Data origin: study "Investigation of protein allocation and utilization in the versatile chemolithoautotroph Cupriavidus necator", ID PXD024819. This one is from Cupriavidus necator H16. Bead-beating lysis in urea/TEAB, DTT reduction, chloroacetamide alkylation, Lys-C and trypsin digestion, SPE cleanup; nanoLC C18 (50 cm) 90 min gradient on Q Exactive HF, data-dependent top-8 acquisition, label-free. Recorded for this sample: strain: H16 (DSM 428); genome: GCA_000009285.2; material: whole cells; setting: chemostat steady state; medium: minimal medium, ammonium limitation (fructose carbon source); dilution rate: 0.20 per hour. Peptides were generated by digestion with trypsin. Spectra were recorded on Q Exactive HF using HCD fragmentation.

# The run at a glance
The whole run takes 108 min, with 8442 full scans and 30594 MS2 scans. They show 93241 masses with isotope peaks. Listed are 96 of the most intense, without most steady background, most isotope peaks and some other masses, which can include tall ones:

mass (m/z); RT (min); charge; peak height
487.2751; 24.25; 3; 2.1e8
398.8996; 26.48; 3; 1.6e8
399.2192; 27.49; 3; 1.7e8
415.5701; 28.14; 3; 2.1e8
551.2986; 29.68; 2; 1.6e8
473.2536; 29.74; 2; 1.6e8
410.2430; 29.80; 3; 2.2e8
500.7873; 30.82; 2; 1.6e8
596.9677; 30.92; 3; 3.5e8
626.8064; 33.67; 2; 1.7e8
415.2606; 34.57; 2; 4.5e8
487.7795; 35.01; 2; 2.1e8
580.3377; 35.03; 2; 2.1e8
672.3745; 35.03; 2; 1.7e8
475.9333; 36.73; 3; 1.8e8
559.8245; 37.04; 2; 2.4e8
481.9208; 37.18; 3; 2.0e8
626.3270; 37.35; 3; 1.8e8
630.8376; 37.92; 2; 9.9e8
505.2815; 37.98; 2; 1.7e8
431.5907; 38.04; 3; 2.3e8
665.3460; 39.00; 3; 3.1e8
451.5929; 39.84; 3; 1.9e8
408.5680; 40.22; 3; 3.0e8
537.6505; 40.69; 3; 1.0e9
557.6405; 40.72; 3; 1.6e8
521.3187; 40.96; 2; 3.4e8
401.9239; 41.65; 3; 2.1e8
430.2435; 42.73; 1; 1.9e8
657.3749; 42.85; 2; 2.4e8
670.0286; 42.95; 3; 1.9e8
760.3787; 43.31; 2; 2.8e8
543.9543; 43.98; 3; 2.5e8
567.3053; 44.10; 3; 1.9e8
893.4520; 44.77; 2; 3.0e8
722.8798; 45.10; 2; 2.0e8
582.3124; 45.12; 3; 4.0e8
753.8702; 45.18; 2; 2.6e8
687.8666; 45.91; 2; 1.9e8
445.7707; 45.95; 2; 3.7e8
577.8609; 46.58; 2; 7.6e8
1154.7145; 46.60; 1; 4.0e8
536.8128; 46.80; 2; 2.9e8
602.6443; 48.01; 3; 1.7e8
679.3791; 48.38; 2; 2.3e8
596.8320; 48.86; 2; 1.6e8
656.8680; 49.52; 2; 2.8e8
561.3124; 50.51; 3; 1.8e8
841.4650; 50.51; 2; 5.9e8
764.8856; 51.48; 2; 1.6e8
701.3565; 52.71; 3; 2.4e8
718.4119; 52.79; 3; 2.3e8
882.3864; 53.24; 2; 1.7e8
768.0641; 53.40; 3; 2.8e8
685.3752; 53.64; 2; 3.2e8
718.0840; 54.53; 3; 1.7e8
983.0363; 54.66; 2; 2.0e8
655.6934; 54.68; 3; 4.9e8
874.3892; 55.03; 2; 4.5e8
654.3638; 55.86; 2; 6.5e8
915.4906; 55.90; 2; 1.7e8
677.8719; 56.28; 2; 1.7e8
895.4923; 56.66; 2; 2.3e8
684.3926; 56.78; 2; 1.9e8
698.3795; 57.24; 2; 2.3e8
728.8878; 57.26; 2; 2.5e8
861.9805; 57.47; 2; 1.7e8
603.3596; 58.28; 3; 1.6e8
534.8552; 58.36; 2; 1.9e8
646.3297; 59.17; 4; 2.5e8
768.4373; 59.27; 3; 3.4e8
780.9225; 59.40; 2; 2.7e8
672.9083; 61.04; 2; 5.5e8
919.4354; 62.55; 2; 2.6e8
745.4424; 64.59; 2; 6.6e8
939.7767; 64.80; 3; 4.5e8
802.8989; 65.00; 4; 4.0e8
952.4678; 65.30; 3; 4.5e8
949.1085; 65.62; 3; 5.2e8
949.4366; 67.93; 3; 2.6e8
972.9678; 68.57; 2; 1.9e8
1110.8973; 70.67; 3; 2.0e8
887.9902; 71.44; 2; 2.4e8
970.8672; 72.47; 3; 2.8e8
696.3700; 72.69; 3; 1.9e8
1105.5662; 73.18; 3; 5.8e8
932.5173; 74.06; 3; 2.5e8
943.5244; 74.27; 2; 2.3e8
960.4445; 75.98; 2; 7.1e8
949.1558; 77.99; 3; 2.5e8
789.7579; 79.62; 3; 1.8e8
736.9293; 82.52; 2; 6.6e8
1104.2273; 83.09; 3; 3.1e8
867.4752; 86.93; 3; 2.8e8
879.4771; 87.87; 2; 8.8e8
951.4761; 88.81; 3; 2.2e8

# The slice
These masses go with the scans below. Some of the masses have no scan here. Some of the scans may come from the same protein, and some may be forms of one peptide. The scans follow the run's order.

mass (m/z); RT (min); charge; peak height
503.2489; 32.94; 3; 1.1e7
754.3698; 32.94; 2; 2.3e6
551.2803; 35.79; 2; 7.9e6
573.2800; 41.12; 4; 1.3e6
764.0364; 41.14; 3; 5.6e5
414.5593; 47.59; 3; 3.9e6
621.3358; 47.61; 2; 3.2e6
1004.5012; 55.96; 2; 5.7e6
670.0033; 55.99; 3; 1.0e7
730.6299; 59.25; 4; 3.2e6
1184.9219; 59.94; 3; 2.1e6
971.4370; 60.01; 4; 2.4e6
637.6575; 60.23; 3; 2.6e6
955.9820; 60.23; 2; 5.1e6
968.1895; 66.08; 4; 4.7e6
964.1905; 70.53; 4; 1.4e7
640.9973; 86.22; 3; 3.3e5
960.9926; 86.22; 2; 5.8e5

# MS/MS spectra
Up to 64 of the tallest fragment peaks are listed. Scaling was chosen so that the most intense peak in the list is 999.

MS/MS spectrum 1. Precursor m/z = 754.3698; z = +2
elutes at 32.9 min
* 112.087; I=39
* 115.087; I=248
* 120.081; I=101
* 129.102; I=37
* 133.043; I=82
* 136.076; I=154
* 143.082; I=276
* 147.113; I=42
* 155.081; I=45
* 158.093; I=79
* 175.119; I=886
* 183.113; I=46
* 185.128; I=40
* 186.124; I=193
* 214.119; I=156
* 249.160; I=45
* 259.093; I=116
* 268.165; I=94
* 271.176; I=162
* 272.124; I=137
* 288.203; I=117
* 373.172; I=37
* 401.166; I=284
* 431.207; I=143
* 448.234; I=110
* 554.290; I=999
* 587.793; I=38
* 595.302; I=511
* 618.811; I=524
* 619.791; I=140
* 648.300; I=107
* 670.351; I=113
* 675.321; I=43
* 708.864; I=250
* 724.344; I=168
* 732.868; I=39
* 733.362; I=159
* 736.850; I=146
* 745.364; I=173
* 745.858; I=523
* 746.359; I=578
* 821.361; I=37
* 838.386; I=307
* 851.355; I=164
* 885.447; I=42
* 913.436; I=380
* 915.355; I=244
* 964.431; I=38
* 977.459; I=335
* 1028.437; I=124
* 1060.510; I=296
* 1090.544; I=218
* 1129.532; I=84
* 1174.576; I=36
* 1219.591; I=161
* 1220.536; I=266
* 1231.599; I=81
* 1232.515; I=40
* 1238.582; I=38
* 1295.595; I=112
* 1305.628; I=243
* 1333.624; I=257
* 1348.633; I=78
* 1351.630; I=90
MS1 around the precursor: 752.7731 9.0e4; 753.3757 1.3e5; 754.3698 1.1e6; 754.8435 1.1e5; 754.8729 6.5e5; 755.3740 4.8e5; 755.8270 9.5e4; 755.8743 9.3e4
Fragment matches: 112.087 [immonium R-NH3], 115.087 [a2], 120.081 [immonium F], 133.043 [immonium C(cam)], 143.082 [b2], 158.093 [y1-NH3], 175.119 [y1], 259.093 [EE internal], 271.176 [y2-NH3], 272.124 [b3], 288.203 [y2], 373.172 [a4], 401.166 [b4], 431.207 [y3-NH3], 448.234 [y3], 554.290 [y8++], 595.302 [y4], 618.811 [y9++], 670.351 [b6], 724.344 [y5], 745.364 [prec-H2O++], 745.858 [prec-NH3++], 746.359 [prec-NH3++ isotope], 821.361 [y6-NH3], 838.386 [y6], 885.447 [a8], 913.436 [b8], 977.459 [y7-NH3], 1060.510 [b9], 1090.544 [y8-NH3], 1219.591 [y9-NH3], 1220.536 [b10], 1305.628 [a11], 1333.624 [b11], 1348.633 [y10-NH3]
Suggested sequence: AAEEIRNEFC[+57.0215]IR
Confidence in the match: almost certain, 99%
Also possible: nothing close

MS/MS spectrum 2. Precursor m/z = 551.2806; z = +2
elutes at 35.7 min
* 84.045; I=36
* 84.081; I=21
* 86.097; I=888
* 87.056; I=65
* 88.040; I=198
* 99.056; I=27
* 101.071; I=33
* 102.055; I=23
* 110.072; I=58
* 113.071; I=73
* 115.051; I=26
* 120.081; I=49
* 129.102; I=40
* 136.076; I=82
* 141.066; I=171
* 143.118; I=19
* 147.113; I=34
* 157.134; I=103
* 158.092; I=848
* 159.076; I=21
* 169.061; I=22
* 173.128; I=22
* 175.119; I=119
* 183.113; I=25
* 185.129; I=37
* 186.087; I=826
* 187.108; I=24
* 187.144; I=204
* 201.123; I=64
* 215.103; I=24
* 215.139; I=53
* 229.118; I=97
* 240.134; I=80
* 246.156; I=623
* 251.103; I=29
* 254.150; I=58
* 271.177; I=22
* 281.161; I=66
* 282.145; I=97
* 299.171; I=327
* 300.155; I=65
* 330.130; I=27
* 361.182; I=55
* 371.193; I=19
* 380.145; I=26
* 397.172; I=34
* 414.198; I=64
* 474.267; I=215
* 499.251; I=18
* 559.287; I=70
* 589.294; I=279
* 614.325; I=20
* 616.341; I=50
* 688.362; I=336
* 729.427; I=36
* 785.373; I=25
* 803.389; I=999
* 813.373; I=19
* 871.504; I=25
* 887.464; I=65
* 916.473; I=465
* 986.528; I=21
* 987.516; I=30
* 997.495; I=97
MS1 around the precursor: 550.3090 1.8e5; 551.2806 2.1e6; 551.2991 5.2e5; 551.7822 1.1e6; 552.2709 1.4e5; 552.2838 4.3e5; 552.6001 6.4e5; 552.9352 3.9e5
Fragment matches: 86.097 [immonium L/I], 87.056 [a1], 88.040 [immonium D], 157.134 [AI-CO internal], 158.092 [a2], 169.061 [b2-NH3], 175.119 [y1], 185.129 [AI internal], 186.087 [b2], 187.108 [DV-CO internal], 201.123 [ID-CO internal], 215.103 [DV internal], 229.118 [ID internal], 246.156 [y2], 271.177 [a3], 281.161 [b3-H2O], 282.145 [b3-NH3], 299.171 [b3], 300.155 [AID internal], 330.130 [DVD internal], 361.182 [y3], 397.172 [b4-NH3], 414.198 [b4], 474.267 [y4], 589.294 [y5], 688.362 [y6], 785.373 [y7-H2O], 803.389 [y7], 916.473 [y8], 987.516 [y9]
Suggested sequence: NAIDVDLDAR
Confidence in the match: almost certain, 99%
Also possible: nothing close

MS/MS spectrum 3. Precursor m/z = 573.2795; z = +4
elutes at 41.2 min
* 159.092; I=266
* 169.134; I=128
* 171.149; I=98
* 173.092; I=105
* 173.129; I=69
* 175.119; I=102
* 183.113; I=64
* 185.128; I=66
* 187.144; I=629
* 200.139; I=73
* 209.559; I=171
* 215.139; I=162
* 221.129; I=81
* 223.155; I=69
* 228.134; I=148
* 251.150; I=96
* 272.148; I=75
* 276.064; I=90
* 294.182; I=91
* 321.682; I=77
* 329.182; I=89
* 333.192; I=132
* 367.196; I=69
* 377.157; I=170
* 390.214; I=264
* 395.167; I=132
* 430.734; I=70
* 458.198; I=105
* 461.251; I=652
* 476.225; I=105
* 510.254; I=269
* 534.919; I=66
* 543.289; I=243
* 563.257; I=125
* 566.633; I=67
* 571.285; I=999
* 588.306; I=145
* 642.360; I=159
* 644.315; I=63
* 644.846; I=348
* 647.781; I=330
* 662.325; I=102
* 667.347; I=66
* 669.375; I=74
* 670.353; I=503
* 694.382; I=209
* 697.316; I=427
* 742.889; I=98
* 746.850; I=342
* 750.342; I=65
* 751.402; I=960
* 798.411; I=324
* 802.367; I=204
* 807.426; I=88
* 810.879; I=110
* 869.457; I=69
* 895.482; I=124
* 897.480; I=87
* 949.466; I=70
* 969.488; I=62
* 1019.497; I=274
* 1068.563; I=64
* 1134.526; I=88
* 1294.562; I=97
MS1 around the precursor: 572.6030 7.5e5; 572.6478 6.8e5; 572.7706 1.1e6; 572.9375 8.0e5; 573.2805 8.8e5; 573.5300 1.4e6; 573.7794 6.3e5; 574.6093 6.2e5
Fragment matches: 294.182 [y2], 458.198 [b4], 510.254 [y8++], 543.289 [a5], 571.285 [b5], 642.360 [a6], 647.781 [y10++], 670.353 [b6], 697.316 [y11++], 746.850 [y12++], 798.411 [b7], 802.367 [y13-NH3++], 807.426 [y6], 810.879 [y13++], 897.480 [b8], 1019.497 [y8], 1134.526 [y9], 1294.562 [y10]
Suggested sequence: DREGLVQVVC[+57.0215]DPDRPEMFK
Confidence in the match: almost certain, 99%
Also possible: nothing close

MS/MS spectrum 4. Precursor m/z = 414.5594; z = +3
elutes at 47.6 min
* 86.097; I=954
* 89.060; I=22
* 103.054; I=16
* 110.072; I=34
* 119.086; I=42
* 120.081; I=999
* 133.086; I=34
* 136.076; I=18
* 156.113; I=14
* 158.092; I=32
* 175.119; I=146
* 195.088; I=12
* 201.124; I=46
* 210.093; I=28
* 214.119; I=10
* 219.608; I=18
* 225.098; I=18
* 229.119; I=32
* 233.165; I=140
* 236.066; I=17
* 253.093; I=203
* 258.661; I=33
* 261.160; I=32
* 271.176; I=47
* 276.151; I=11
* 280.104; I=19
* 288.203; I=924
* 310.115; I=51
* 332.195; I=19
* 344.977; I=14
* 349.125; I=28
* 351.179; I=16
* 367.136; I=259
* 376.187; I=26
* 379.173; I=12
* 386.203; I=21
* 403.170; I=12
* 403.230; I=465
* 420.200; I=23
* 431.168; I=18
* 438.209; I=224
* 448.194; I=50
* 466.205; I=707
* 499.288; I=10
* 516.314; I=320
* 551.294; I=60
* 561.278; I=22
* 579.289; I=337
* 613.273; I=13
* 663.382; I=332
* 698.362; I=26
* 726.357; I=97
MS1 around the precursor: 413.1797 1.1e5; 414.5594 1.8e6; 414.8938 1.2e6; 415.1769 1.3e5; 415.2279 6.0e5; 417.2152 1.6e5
Fragment matches: 86.097 [immonium L/I], 110.072 [immonium H], 120.081 [immonium F], 158.092 [y1-NH3], 175.119 [y1], 195.088 [HG internal], 201.124 [ID-CO internal], 214.119 [GGV internal], 225.098 [a2], 229.119 [ID internal], 233.165 [IF-CO internal], 253.093 [b2], 258.661 [y4++], 261.160 [IF internal], 271.176 [y2-NH3], 288.203 [y2], 310.115 [b3], 332.195 [y5++], 349.125 [b4-H2O], 351.179 [HGGV internal], 367.136 [b4], 376.187 [FID internal], 386.203 [y3-NH3], 403.230 [y3], 438.209 [a5], 448.194 [b5-H2O], 466.205 [b5], 499.288 [y4-NH3], 516.314 [y4], 551.294 [a6], 561.278 [b6-H2O], 579.289 [b6], 663.382 [y5], 698.362 [a7], 726.357 [b7]
Suggested sequence: DHGGVIFIDLR
Confidence in the match: almost certain, 99%
Also possible: nothing close

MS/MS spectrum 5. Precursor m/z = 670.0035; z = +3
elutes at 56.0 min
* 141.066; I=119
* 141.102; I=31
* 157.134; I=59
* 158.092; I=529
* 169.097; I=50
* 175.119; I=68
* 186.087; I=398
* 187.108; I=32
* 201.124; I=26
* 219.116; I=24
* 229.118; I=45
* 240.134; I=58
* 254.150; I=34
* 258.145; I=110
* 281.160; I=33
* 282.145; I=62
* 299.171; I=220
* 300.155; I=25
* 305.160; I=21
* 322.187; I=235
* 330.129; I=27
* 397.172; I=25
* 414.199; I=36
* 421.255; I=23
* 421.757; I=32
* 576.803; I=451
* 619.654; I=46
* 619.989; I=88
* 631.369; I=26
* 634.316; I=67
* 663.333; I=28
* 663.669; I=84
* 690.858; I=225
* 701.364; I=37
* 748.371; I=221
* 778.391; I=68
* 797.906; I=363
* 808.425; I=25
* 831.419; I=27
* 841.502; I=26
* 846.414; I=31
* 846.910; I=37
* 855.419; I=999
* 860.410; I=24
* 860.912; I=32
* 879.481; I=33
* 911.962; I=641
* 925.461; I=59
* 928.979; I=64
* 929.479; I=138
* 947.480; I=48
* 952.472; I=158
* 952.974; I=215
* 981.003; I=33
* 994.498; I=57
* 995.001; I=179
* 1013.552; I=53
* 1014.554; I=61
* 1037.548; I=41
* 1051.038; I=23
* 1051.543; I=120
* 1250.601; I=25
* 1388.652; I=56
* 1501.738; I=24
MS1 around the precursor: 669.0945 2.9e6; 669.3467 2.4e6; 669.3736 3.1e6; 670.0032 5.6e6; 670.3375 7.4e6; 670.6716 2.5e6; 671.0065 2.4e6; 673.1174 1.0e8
Against scan 2, the neutral mass is about 906.44 Da heavier. Recurring here: scan 2's b2, b3, b4 and y1.
Fragment matches: 158.092 [a2], 175.119 [y1], 186.087 [b2], 201.124 [ID-CO internal], 229.118 [ID internal], 281.160 [b3-H2O], 282.145 [b3-NH3], 299.171 [b3], 300.155 [AID internal], 305.160 [y2-NH3], 322.187 [y2], 330.129 [DVD internal], 397.172 [b4-NH3], 414.199 [b4], 576.803 [y9++], 634.316 [y10++], 663.333 [y5-H2O], 690.858 [y11++], 748.371 [y12++], 778.391 [y6], 797.906 [y13++], 846.414 [y14-H2O++], 846.910 [y14-NH3++], 855.419 [y14++], 911.962 [y15++], 925.461 [y7], 947.480 [y16++], 1250.601 [y10-NH3]
Suggested sequence: NAIDVDLDARFPVMEFR
Confidence in the match: almost certain, 99%
Also possible: nothing close

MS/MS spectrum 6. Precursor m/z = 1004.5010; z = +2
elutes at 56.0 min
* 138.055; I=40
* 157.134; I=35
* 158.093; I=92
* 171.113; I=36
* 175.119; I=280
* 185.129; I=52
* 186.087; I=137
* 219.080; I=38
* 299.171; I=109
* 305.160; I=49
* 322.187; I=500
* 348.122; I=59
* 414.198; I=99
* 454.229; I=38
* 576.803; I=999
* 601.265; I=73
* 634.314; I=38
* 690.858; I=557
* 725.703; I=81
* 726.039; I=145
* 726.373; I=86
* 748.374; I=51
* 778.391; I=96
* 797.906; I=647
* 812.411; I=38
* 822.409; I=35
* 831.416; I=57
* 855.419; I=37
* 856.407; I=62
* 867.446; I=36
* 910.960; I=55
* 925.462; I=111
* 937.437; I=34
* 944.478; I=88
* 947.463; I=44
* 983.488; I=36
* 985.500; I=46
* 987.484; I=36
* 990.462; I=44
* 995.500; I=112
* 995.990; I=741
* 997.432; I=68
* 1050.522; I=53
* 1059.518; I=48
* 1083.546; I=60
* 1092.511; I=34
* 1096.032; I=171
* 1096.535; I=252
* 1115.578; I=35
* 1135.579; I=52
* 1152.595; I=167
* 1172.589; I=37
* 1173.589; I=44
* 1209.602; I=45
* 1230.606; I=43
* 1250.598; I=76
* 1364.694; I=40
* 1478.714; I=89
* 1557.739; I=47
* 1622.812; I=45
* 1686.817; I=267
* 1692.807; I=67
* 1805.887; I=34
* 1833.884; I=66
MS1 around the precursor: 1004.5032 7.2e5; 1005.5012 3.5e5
Same neutral mass as scan 5, in a different charge state and at about the same time. Recurring here: scan 5's y6, y7, y9++, y10++, y11++, y12++, y13++ and y14++.
Fragment matches: 157.134 [AI-CO internal], 158.093 [a2], 175.119 [y1], 185.129 [AI internal], 186.087 [b2], 299.171 [b3], 305.160 [y2-NH3], 322.187 [y2], 414.198 [b4], 576.803 [y9++], 634.314 [y10++], 690.858 [y11++], 748.374 [y12++], 778.391 [y6], 797.906 [y13++], 855.419 [y14++], 856.407 [b8], 925.462 [y7], 995.500 [prec-H2O++], 995.990 [prec-NH3++], 1083.546 [b10], 1135.579 [y9-NH3], 1152.595 [y9], 1230.606 [b11], 1250.598 [y10-NH3], 1478.714 [y12-NH3], 1686.817 [b15], 1692.807 [y14-NH3], 1805.887 [y15-NH3], 1833.884 [b16]
Suggested sequence: NAIDVDLDARFPVMEFR
Confidence in the match: almost certain, 99%
Also possible: nothing close

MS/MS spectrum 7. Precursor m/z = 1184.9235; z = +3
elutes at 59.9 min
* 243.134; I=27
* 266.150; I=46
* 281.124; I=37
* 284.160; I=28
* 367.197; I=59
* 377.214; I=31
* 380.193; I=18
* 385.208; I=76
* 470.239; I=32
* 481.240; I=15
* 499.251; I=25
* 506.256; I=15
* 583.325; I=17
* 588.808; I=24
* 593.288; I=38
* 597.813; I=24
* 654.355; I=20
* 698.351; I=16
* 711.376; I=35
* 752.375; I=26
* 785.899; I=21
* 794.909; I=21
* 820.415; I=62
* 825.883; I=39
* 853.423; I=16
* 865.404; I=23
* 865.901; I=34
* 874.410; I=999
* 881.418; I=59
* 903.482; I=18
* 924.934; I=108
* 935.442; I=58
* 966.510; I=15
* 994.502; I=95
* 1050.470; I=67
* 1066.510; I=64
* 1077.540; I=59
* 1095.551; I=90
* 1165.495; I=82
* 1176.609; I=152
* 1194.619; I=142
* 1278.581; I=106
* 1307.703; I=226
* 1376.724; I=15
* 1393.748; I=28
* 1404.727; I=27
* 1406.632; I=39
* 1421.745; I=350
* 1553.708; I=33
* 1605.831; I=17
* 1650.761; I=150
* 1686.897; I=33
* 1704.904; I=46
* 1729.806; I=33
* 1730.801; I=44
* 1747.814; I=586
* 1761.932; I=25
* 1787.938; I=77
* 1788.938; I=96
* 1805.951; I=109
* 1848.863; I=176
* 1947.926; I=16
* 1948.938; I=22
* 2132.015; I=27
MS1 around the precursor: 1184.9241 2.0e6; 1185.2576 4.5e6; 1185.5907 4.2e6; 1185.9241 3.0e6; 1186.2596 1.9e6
Fragment matches: 243.134 [b2], 266.150 [PSV-H2O internal], 284.160 [PSV internal], 377.214 [y3], 380.193 [HEL internal], 385.208 [PSVT internal], 470.239 [PPFQ internal], 481.240 [HELT internal], 506.256 [y4], 583.325 [PPFQL internal], 588.808 [b10-H2O++], 593.288 [y5], 597.813 [b10++], 654.355 [b11++], 698.351 [PPFQLD internal], 711.376 [b12++], 752.375 [b6], 794.909 [b14-NH3++], 820.415 [y7], 825.883 [y14++], 853.423 [a7], 865.404 [y15-H2O++], 865.901 [y15-NH3++], 874.410 [y15++], 881.418 [b7], 903.482 [b16++], 924.934 [y16++], 935.442 [y8], 966.510 [a8], 994.502 [b8], 1050.470 [y9], 1066.510 [y19++], 1077.540 [b9-H2O], 1095.551 [b9], 1165.495 [y10], 1176.609 [b10-H2O], 1194.619 [b10], 1278.581 [y11], 1307.703 [b11], 1393.748 [a12], 1404.727 [b12-NH3], 1406.632 [y12], 1421.745 [b12], 1553.708 [y13], 1605.831 [b14], 1650.761 [y14], 1686.897 [b15-H2O], 1704.904 [b15], 1729.806 [y15-H2O], 1730.801 [y15-NH3], 1747.814 [y15], 1787.938 [b16-H2O], 1788.938 [b16-H2O isotope], 1805.951 [b16], 1848.863 [y16], 1947.926 [y17], 1948.938 [y17 isotope], 2132.015 [y19]
Suggested sequence: IEVLC[+57.0215]HELTVLNPSVTPPFQLDDDNLSETTR
Confidence in the match: almost certain, 99%
Also possible: nothing close

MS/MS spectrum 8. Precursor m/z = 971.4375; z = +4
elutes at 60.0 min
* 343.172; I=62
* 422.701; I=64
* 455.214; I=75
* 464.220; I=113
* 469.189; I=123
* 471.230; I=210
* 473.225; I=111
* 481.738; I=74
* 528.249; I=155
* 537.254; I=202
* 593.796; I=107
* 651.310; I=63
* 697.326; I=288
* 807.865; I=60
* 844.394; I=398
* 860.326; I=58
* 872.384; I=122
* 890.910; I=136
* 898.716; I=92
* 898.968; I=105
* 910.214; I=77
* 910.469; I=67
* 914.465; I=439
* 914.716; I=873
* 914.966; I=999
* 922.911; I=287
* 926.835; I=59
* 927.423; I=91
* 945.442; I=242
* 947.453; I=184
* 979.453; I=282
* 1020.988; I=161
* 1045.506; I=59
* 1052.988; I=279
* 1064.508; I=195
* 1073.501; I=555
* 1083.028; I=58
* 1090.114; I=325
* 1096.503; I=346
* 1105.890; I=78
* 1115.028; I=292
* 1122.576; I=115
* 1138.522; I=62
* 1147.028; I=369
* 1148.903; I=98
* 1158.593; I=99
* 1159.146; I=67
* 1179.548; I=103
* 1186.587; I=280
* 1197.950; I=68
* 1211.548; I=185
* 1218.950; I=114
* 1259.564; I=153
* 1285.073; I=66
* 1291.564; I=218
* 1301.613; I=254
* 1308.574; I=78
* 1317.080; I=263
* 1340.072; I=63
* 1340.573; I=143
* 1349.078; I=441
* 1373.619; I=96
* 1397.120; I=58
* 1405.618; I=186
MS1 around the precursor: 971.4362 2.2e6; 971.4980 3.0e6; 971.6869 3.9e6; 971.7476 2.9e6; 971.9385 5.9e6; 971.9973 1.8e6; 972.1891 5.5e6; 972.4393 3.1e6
Fragment matches: 343.172 [b3], 422.701 [b7++], 464.220 [b8-H2O++], 469.189 [y3], 471.230 [b4], 473.225 [b8++], 528.249 [b9-H2O++], 537.254 [b9++], 593.796 [b10++], 651.310 [b11++], 697.326 [b6], 807.865 [y12++], 844.394 [b7], 860.326 [y6], 872.384 [y13++], 890.910 [y14-CH4SO++], 922.911 [y14++], 927.423 [b8-H2O], 945.442 [b8], 947.453 [y15-CH4SO++], 979.453 [y15++], 1020.988 [y16-CH4SO++], 1045.506 [a9], 1052.988 [y16++], 1064.508 [y17-CH4SO++], 1073.501 [b9], 1096.503 [y17++], 1115.028 [y18-CH4SO++], 1138.522 [y18-NH3++], 1147.028 [y18++], 1158.593 [a10], 1179.548 [y19-CH4SO++], 1186.587 [b10], 1211.548 [y19++], 1259.564 [y20-CH4SO++], 1291.564 [y20++], 1301.613 [b11], 1317.080 [y21-CH4SO++], 1340.072 [y21-H2O++], 1340.573 [y21-H2O++ isotope], 1349.078 [y21++], 1373.619 [y22-CH4SO++], 1405.618 [y22++]
Suggested sequence: ADRQPEFTQIDC[+57.0215]ETSFLTEQEIRDLFEDM[+15.9949]M[+15.9949]R
Confidence in the match: almost certain, 99%
Also possible: nothing close

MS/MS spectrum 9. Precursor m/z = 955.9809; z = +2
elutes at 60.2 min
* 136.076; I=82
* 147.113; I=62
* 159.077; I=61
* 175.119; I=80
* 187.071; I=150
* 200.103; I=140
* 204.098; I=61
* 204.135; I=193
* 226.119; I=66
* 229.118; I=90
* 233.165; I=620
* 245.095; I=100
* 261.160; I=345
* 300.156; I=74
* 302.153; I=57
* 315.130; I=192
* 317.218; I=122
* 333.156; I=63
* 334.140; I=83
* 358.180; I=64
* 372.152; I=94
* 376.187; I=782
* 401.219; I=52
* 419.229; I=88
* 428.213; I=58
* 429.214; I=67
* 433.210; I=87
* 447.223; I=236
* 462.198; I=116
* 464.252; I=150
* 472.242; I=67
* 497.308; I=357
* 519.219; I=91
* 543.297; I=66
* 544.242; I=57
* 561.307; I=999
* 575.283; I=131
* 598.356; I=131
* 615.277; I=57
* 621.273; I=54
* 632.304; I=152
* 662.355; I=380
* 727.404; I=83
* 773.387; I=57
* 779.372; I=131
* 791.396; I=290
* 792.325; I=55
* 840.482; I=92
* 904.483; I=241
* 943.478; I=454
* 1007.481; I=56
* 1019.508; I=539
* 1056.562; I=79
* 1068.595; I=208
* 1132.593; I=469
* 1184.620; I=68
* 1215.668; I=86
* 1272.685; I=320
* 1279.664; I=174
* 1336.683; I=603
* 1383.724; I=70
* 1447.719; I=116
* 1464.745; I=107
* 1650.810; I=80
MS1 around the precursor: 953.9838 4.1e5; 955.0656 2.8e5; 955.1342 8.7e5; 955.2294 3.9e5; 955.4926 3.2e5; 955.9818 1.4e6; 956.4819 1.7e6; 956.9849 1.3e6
Fragment matches: 147.113 [y1], 159.077 [DA-CO internal], 187.071 [DA internal], 200.103 [AQ internal], 204.135 [y2], 229.118 [LD internal], 233.165 [a2], 245.095 [PM[+15.9949] internal], 261.160 [b2], 300.156 [LDA internal], 315.130 [DAQ internal], 317.218 [y3], 333.156 [QGF internal], 358.180 [b3-H2O], 372.152 [DAQG internal], 376.187 [b3], 419.229 [a4], 428.213 [LDAQ internal], 429.214 [b4-H2O], 433.210 [GFID internal], 447.223 [b4], 464.252 [y4], 497.308 [y5-CH4SO], 561.307 [y5], 575.283 [b5], 598.356 [y6-CH4SO], 615.277 [b6-NH3], 632.304 [b6], 662.355 [y6], 727.404 [y7-CH4SO], 773.387 [y7-H2O], 779.372 [b7], 791.396 [y7], 840.482 [y8-CH4SO], 904.483 [y8], 1007.481 [b9], 1019.508 [y9], 1068.595 [y10-CH4SO], 1132.593 [y10], 1215.668 [y11-CH4SO], 1272.685 [y12-CH4SO], 1279.664 [y11], 1336.683 [y12], 1447.719 [b13], 1464.745 [y13], 1650.810 [y15]
Suggested sequence: FLDAQGFIDIETPM[+15.9949]LGK
Confidence in the match: almost certain, 99%
Also possible: nothing close

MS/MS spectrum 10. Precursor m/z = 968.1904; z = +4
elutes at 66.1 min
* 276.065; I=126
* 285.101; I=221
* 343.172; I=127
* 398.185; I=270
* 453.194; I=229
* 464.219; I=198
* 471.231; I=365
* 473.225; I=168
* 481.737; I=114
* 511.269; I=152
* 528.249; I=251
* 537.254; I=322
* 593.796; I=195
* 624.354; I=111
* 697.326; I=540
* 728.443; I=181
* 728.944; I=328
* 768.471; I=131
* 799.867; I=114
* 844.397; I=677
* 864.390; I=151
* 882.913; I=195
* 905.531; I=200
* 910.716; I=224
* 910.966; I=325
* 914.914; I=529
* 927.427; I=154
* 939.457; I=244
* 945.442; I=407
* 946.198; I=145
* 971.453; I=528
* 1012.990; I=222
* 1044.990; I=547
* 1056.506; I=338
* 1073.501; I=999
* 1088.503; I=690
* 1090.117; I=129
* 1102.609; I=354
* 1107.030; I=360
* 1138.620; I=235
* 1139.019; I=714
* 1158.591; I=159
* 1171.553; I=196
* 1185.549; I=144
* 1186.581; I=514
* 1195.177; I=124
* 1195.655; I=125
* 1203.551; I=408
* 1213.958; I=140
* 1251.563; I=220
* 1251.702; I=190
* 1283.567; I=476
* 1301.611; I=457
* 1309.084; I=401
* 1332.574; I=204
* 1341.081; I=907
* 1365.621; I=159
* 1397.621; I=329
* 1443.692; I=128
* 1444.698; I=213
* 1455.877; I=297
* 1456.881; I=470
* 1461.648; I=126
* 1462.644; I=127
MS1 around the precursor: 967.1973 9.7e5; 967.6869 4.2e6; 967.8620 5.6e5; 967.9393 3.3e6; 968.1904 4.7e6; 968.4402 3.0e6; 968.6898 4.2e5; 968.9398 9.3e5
Fragment matches: 276.065 [DC[+57.0215] internal], 343.172 [b3], 453.194 [y3], 464.219 [b8-H2O++], 471.231 [b4], 473.225 [b8++], 528.249 [b9-H2O++], 537.254 [b9++], 593.796 [b10++], 697.326 [b6], 799.867 [y12++], 844.397 [b7], 864.390 [y13++], 882.913 [y14-CH4SO++], 914.914 [y14++], 927.427 [b8-H2O], 939.457 [y15-CH4SO++], 945.442 [b8], 971.453 [y15++], 1012.990 [y16-CH4SO++], 1044.990 [y16++], 1056.506 [y17-CH4SO++], 1073.501 [b9], 1088.503 [y17++], 1107.030 [y18-CH4SO++], 1139.019 [y18++], 1158.591 [a10], 1171.553 [y19-CH4SO++], 1186.581 [b10], 1203.551 [y19++], 1251.563 [y20-CH4SO++], 1283.567 [y20++], 1301.611 [b11], 1309.084 [y21-CH4SO++], 1332.574 [y21-NH3++], 1341.081 [y21++], 1365.621 [y22-CH4SO++], 1397.621 [y22++], 1461.648 [b12], 1462.644 [b12 isotope]
Suggested sequence: ADRQPEFTQIDC[+57.0215]ETSFLTEQEIRDLFEDM[+15.9949]MR isolated at M+3
Confidence in the match: about even, 55%
Also possible: ADRQPEFTQIDC[+57.0215]ETSFLTEQEIRDLFEDMM[+15.9949]R isolated at M+3 (about even, 40%)
Positional isomers that this scan does not fully resolve.

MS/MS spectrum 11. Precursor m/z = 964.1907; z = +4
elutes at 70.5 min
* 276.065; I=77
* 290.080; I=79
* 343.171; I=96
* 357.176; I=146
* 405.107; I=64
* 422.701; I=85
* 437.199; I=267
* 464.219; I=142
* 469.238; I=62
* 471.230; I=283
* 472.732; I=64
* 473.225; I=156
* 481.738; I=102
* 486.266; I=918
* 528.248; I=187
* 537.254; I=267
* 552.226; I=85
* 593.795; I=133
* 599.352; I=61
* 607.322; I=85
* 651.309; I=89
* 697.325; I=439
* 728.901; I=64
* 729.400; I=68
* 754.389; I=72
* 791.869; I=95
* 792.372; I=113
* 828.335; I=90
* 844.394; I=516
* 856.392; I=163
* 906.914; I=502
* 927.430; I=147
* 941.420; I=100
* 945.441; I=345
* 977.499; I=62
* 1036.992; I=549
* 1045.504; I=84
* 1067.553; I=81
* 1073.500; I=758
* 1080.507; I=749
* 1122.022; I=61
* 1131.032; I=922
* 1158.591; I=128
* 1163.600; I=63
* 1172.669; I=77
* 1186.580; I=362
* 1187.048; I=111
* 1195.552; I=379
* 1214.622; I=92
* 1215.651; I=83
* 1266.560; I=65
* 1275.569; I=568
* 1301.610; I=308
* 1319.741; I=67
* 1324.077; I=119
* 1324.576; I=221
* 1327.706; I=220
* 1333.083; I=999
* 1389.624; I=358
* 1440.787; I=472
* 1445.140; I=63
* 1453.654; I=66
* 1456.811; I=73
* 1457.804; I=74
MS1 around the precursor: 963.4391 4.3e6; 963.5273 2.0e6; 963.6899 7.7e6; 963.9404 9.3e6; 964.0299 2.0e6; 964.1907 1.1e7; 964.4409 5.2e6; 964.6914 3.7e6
Fragment matches: 276.065 [DC[+57.0215] internal], 290.080 [C[+57.0215]E internal], 343.171 [b3], 357.176 [QID internal], 405.107 [DC[+57.0215]E internal], 422.701 [b7++], 437.199 [y3], 464.219 [b8-H2O++], 471.230 [b4], 473.225 [b8++], 528.248 [y12+++], 537.254 [b9++], 552.226 [y4], 593.795 [b10++], 651.309 [b11++], 697.325 [b6], 791.869 [y12++], 792.372 [y12++ isotope], 828.335 [y6], 844.394 [b7], 856.392 [y13++], 906.914 [y14++], 927.430 [b8-H2O], 941.420 [y7], 945.441 [b8], 1036.992 [y16++], 1045.504 [a9], 1073.500 [b9], 1080.507 [y17++], 1122.022 [y18-H2O++], 1131.032 [y18++], 1158.591 [a10], 1186.580 [b10], 1187.048 [y19-NH3++], 1195.552 [y19++], 1266.560 [y20-H2O++], 1275.569 [y20++], 1301.610 [b11], 1324.077 [y21-H2O++], 1324.576 [y21-NH3++], 1333.083 [y21++], 1389.624 [y22++], 1445.140 [y23-NH3++], 1453.654 [y23++]
Suggested sequence: ADRQPEFTQIDC[+57.0215]ETSFLTEQEIRDLFEDMMR isolated at M+3
Confidence in the match: almost certain, 99%
Also possible: nothing close

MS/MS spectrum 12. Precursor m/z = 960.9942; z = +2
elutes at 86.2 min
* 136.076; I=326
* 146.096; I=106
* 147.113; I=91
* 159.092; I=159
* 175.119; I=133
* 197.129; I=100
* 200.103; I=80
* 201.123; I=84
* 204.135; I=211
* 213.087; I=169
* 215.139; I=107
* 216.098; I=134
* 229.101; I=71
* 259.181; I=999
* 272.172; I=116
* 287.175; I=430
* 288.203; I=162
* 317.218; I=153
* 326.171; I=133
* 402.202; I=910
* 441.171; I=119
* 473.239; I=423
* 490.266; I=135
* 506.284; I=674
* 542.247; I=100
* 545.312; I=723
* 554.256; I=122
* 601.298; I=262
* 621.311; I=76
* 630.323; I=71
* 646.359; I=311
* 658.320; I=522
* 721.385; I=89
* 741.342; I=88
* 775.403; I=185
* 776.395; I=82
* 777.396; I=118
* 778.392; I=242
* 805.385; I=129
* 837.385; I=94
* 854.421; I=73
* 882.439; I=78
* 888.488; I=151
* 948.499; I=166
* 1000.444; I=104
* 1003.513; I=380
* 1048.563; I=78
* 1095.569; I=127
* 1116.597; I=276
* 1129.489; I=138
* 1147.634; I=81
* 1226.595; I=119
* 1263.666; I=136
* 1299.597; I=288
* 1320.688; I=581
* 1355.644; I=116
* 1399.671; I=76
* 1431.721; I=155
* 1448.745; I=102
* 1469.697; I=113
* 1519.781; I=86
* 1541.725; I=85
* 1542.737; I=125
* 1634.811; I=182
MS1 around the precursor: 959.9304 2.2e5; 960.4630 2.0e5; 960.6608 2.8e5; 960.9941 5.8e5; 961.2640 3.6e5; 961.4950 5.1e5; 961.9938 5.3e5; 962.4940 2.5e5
Compared with scan 9, this peptide measures about 10.03 Da heavier. The peaks in common include scan 9's y1, y2 and y3.
Fragment matches: 146.096 [a1], 147.113 [y1], 200.103 [AQ internal], 204.135 [y2], 229.101 [PM internal], 259.181 [a2], 287.175 [b2], 317.218 [y3], 402.202 [b3], 473.239 [b4], 545.312 [y5], 601.298 [b5], 630.323 [a6], 646.359 [y6], 658.320 [b6], 775.403 [y7], 777.396 [a7], 805.385 [b7], 888.488 [y8], 1003.513 [y9], 1116.597 [y10], 1263.666 [y11], 1320.688 [y12], 1431.721 [y13-NH3], 1448.745 [y13], 1519.781 [y14], 1634.811 [y15]
Suggested sequence: [+26.0157]-FLDAQGFIDIETPMLGK
Confidence in the match: highly likely, 90%
Also possible: nothing close

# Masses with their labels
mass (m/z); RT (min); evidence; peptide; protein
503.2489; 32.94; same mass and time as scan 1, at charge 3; AAEEIRNEFC[+57.0215]IR; aspS
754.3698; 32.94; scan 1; AAEEIRNEFC[+57.0215]IR; aspS
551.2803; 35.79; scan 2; NAIDVDLDAR; aspS
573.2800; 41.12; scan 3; DREGLVQVVC[+57.0215]DPDRPEMFK; aspS
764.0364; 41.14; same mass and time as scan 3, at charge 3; DREGLVQVVC[+57.0215]DPDRPEMFK; aspS
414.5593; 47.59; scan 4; DHGGVIFIDLR; aspS
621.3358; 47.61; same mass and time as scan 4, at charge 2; DHGGVIFIDLR; aspS
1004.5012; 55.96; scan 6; NAIDVDLDARFPVMEFR; aspS
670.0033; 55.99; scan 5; NAIDVDLDARFPVMEFR; aspS
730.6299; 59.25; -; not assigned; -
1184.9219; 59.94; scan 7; IEVLC[+57.0215]HELTVLNPSVTPPFQLDDDNLSETTR; aspS
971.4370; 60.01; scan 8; ADRQPEFTQIDC[+57.0215]ETSFLTEQEIRDLFEDM[+15.9949]M[+15.9949]R; aspS
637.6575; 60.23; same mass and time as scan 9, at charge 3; FLDAQGFIDIETPM[+15.9949]LGK; aspS
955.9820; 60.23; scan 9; FLDAQGFIDIETPM[+15.9949]LGK; aspS
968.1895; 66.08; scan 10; ADRQPEFTQIDC[+57.0215]ETSFLTEQEIRDLFEDM[+15.9949]MR isolated at M+3 (site uncertain); aspS
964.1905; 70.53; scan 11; ADRQPEFTQIDC[+57.0215]ETSFLTEQEIRDLFEDMMR isolated at M+3; aspS
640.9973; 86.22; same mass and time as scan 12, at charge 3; [+26.0157]-FLDAQGFIDIETPMLGK; aspS
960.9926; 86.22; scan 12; [+26.0157]-FLDAQGFIDIETPMLGK; aspS

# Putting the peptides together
- Scans 1, 2, 3, 4, 5, 6, 7, 8, 9, 10, 11 and 12: 8 peptides of Aspartate--tRNA(Asp/Asn) ligase (aspS, Q0KEG8). These scans cover residues 32-73, 95-125, 155-171, 227-257 and 262-278 of its 602 residues.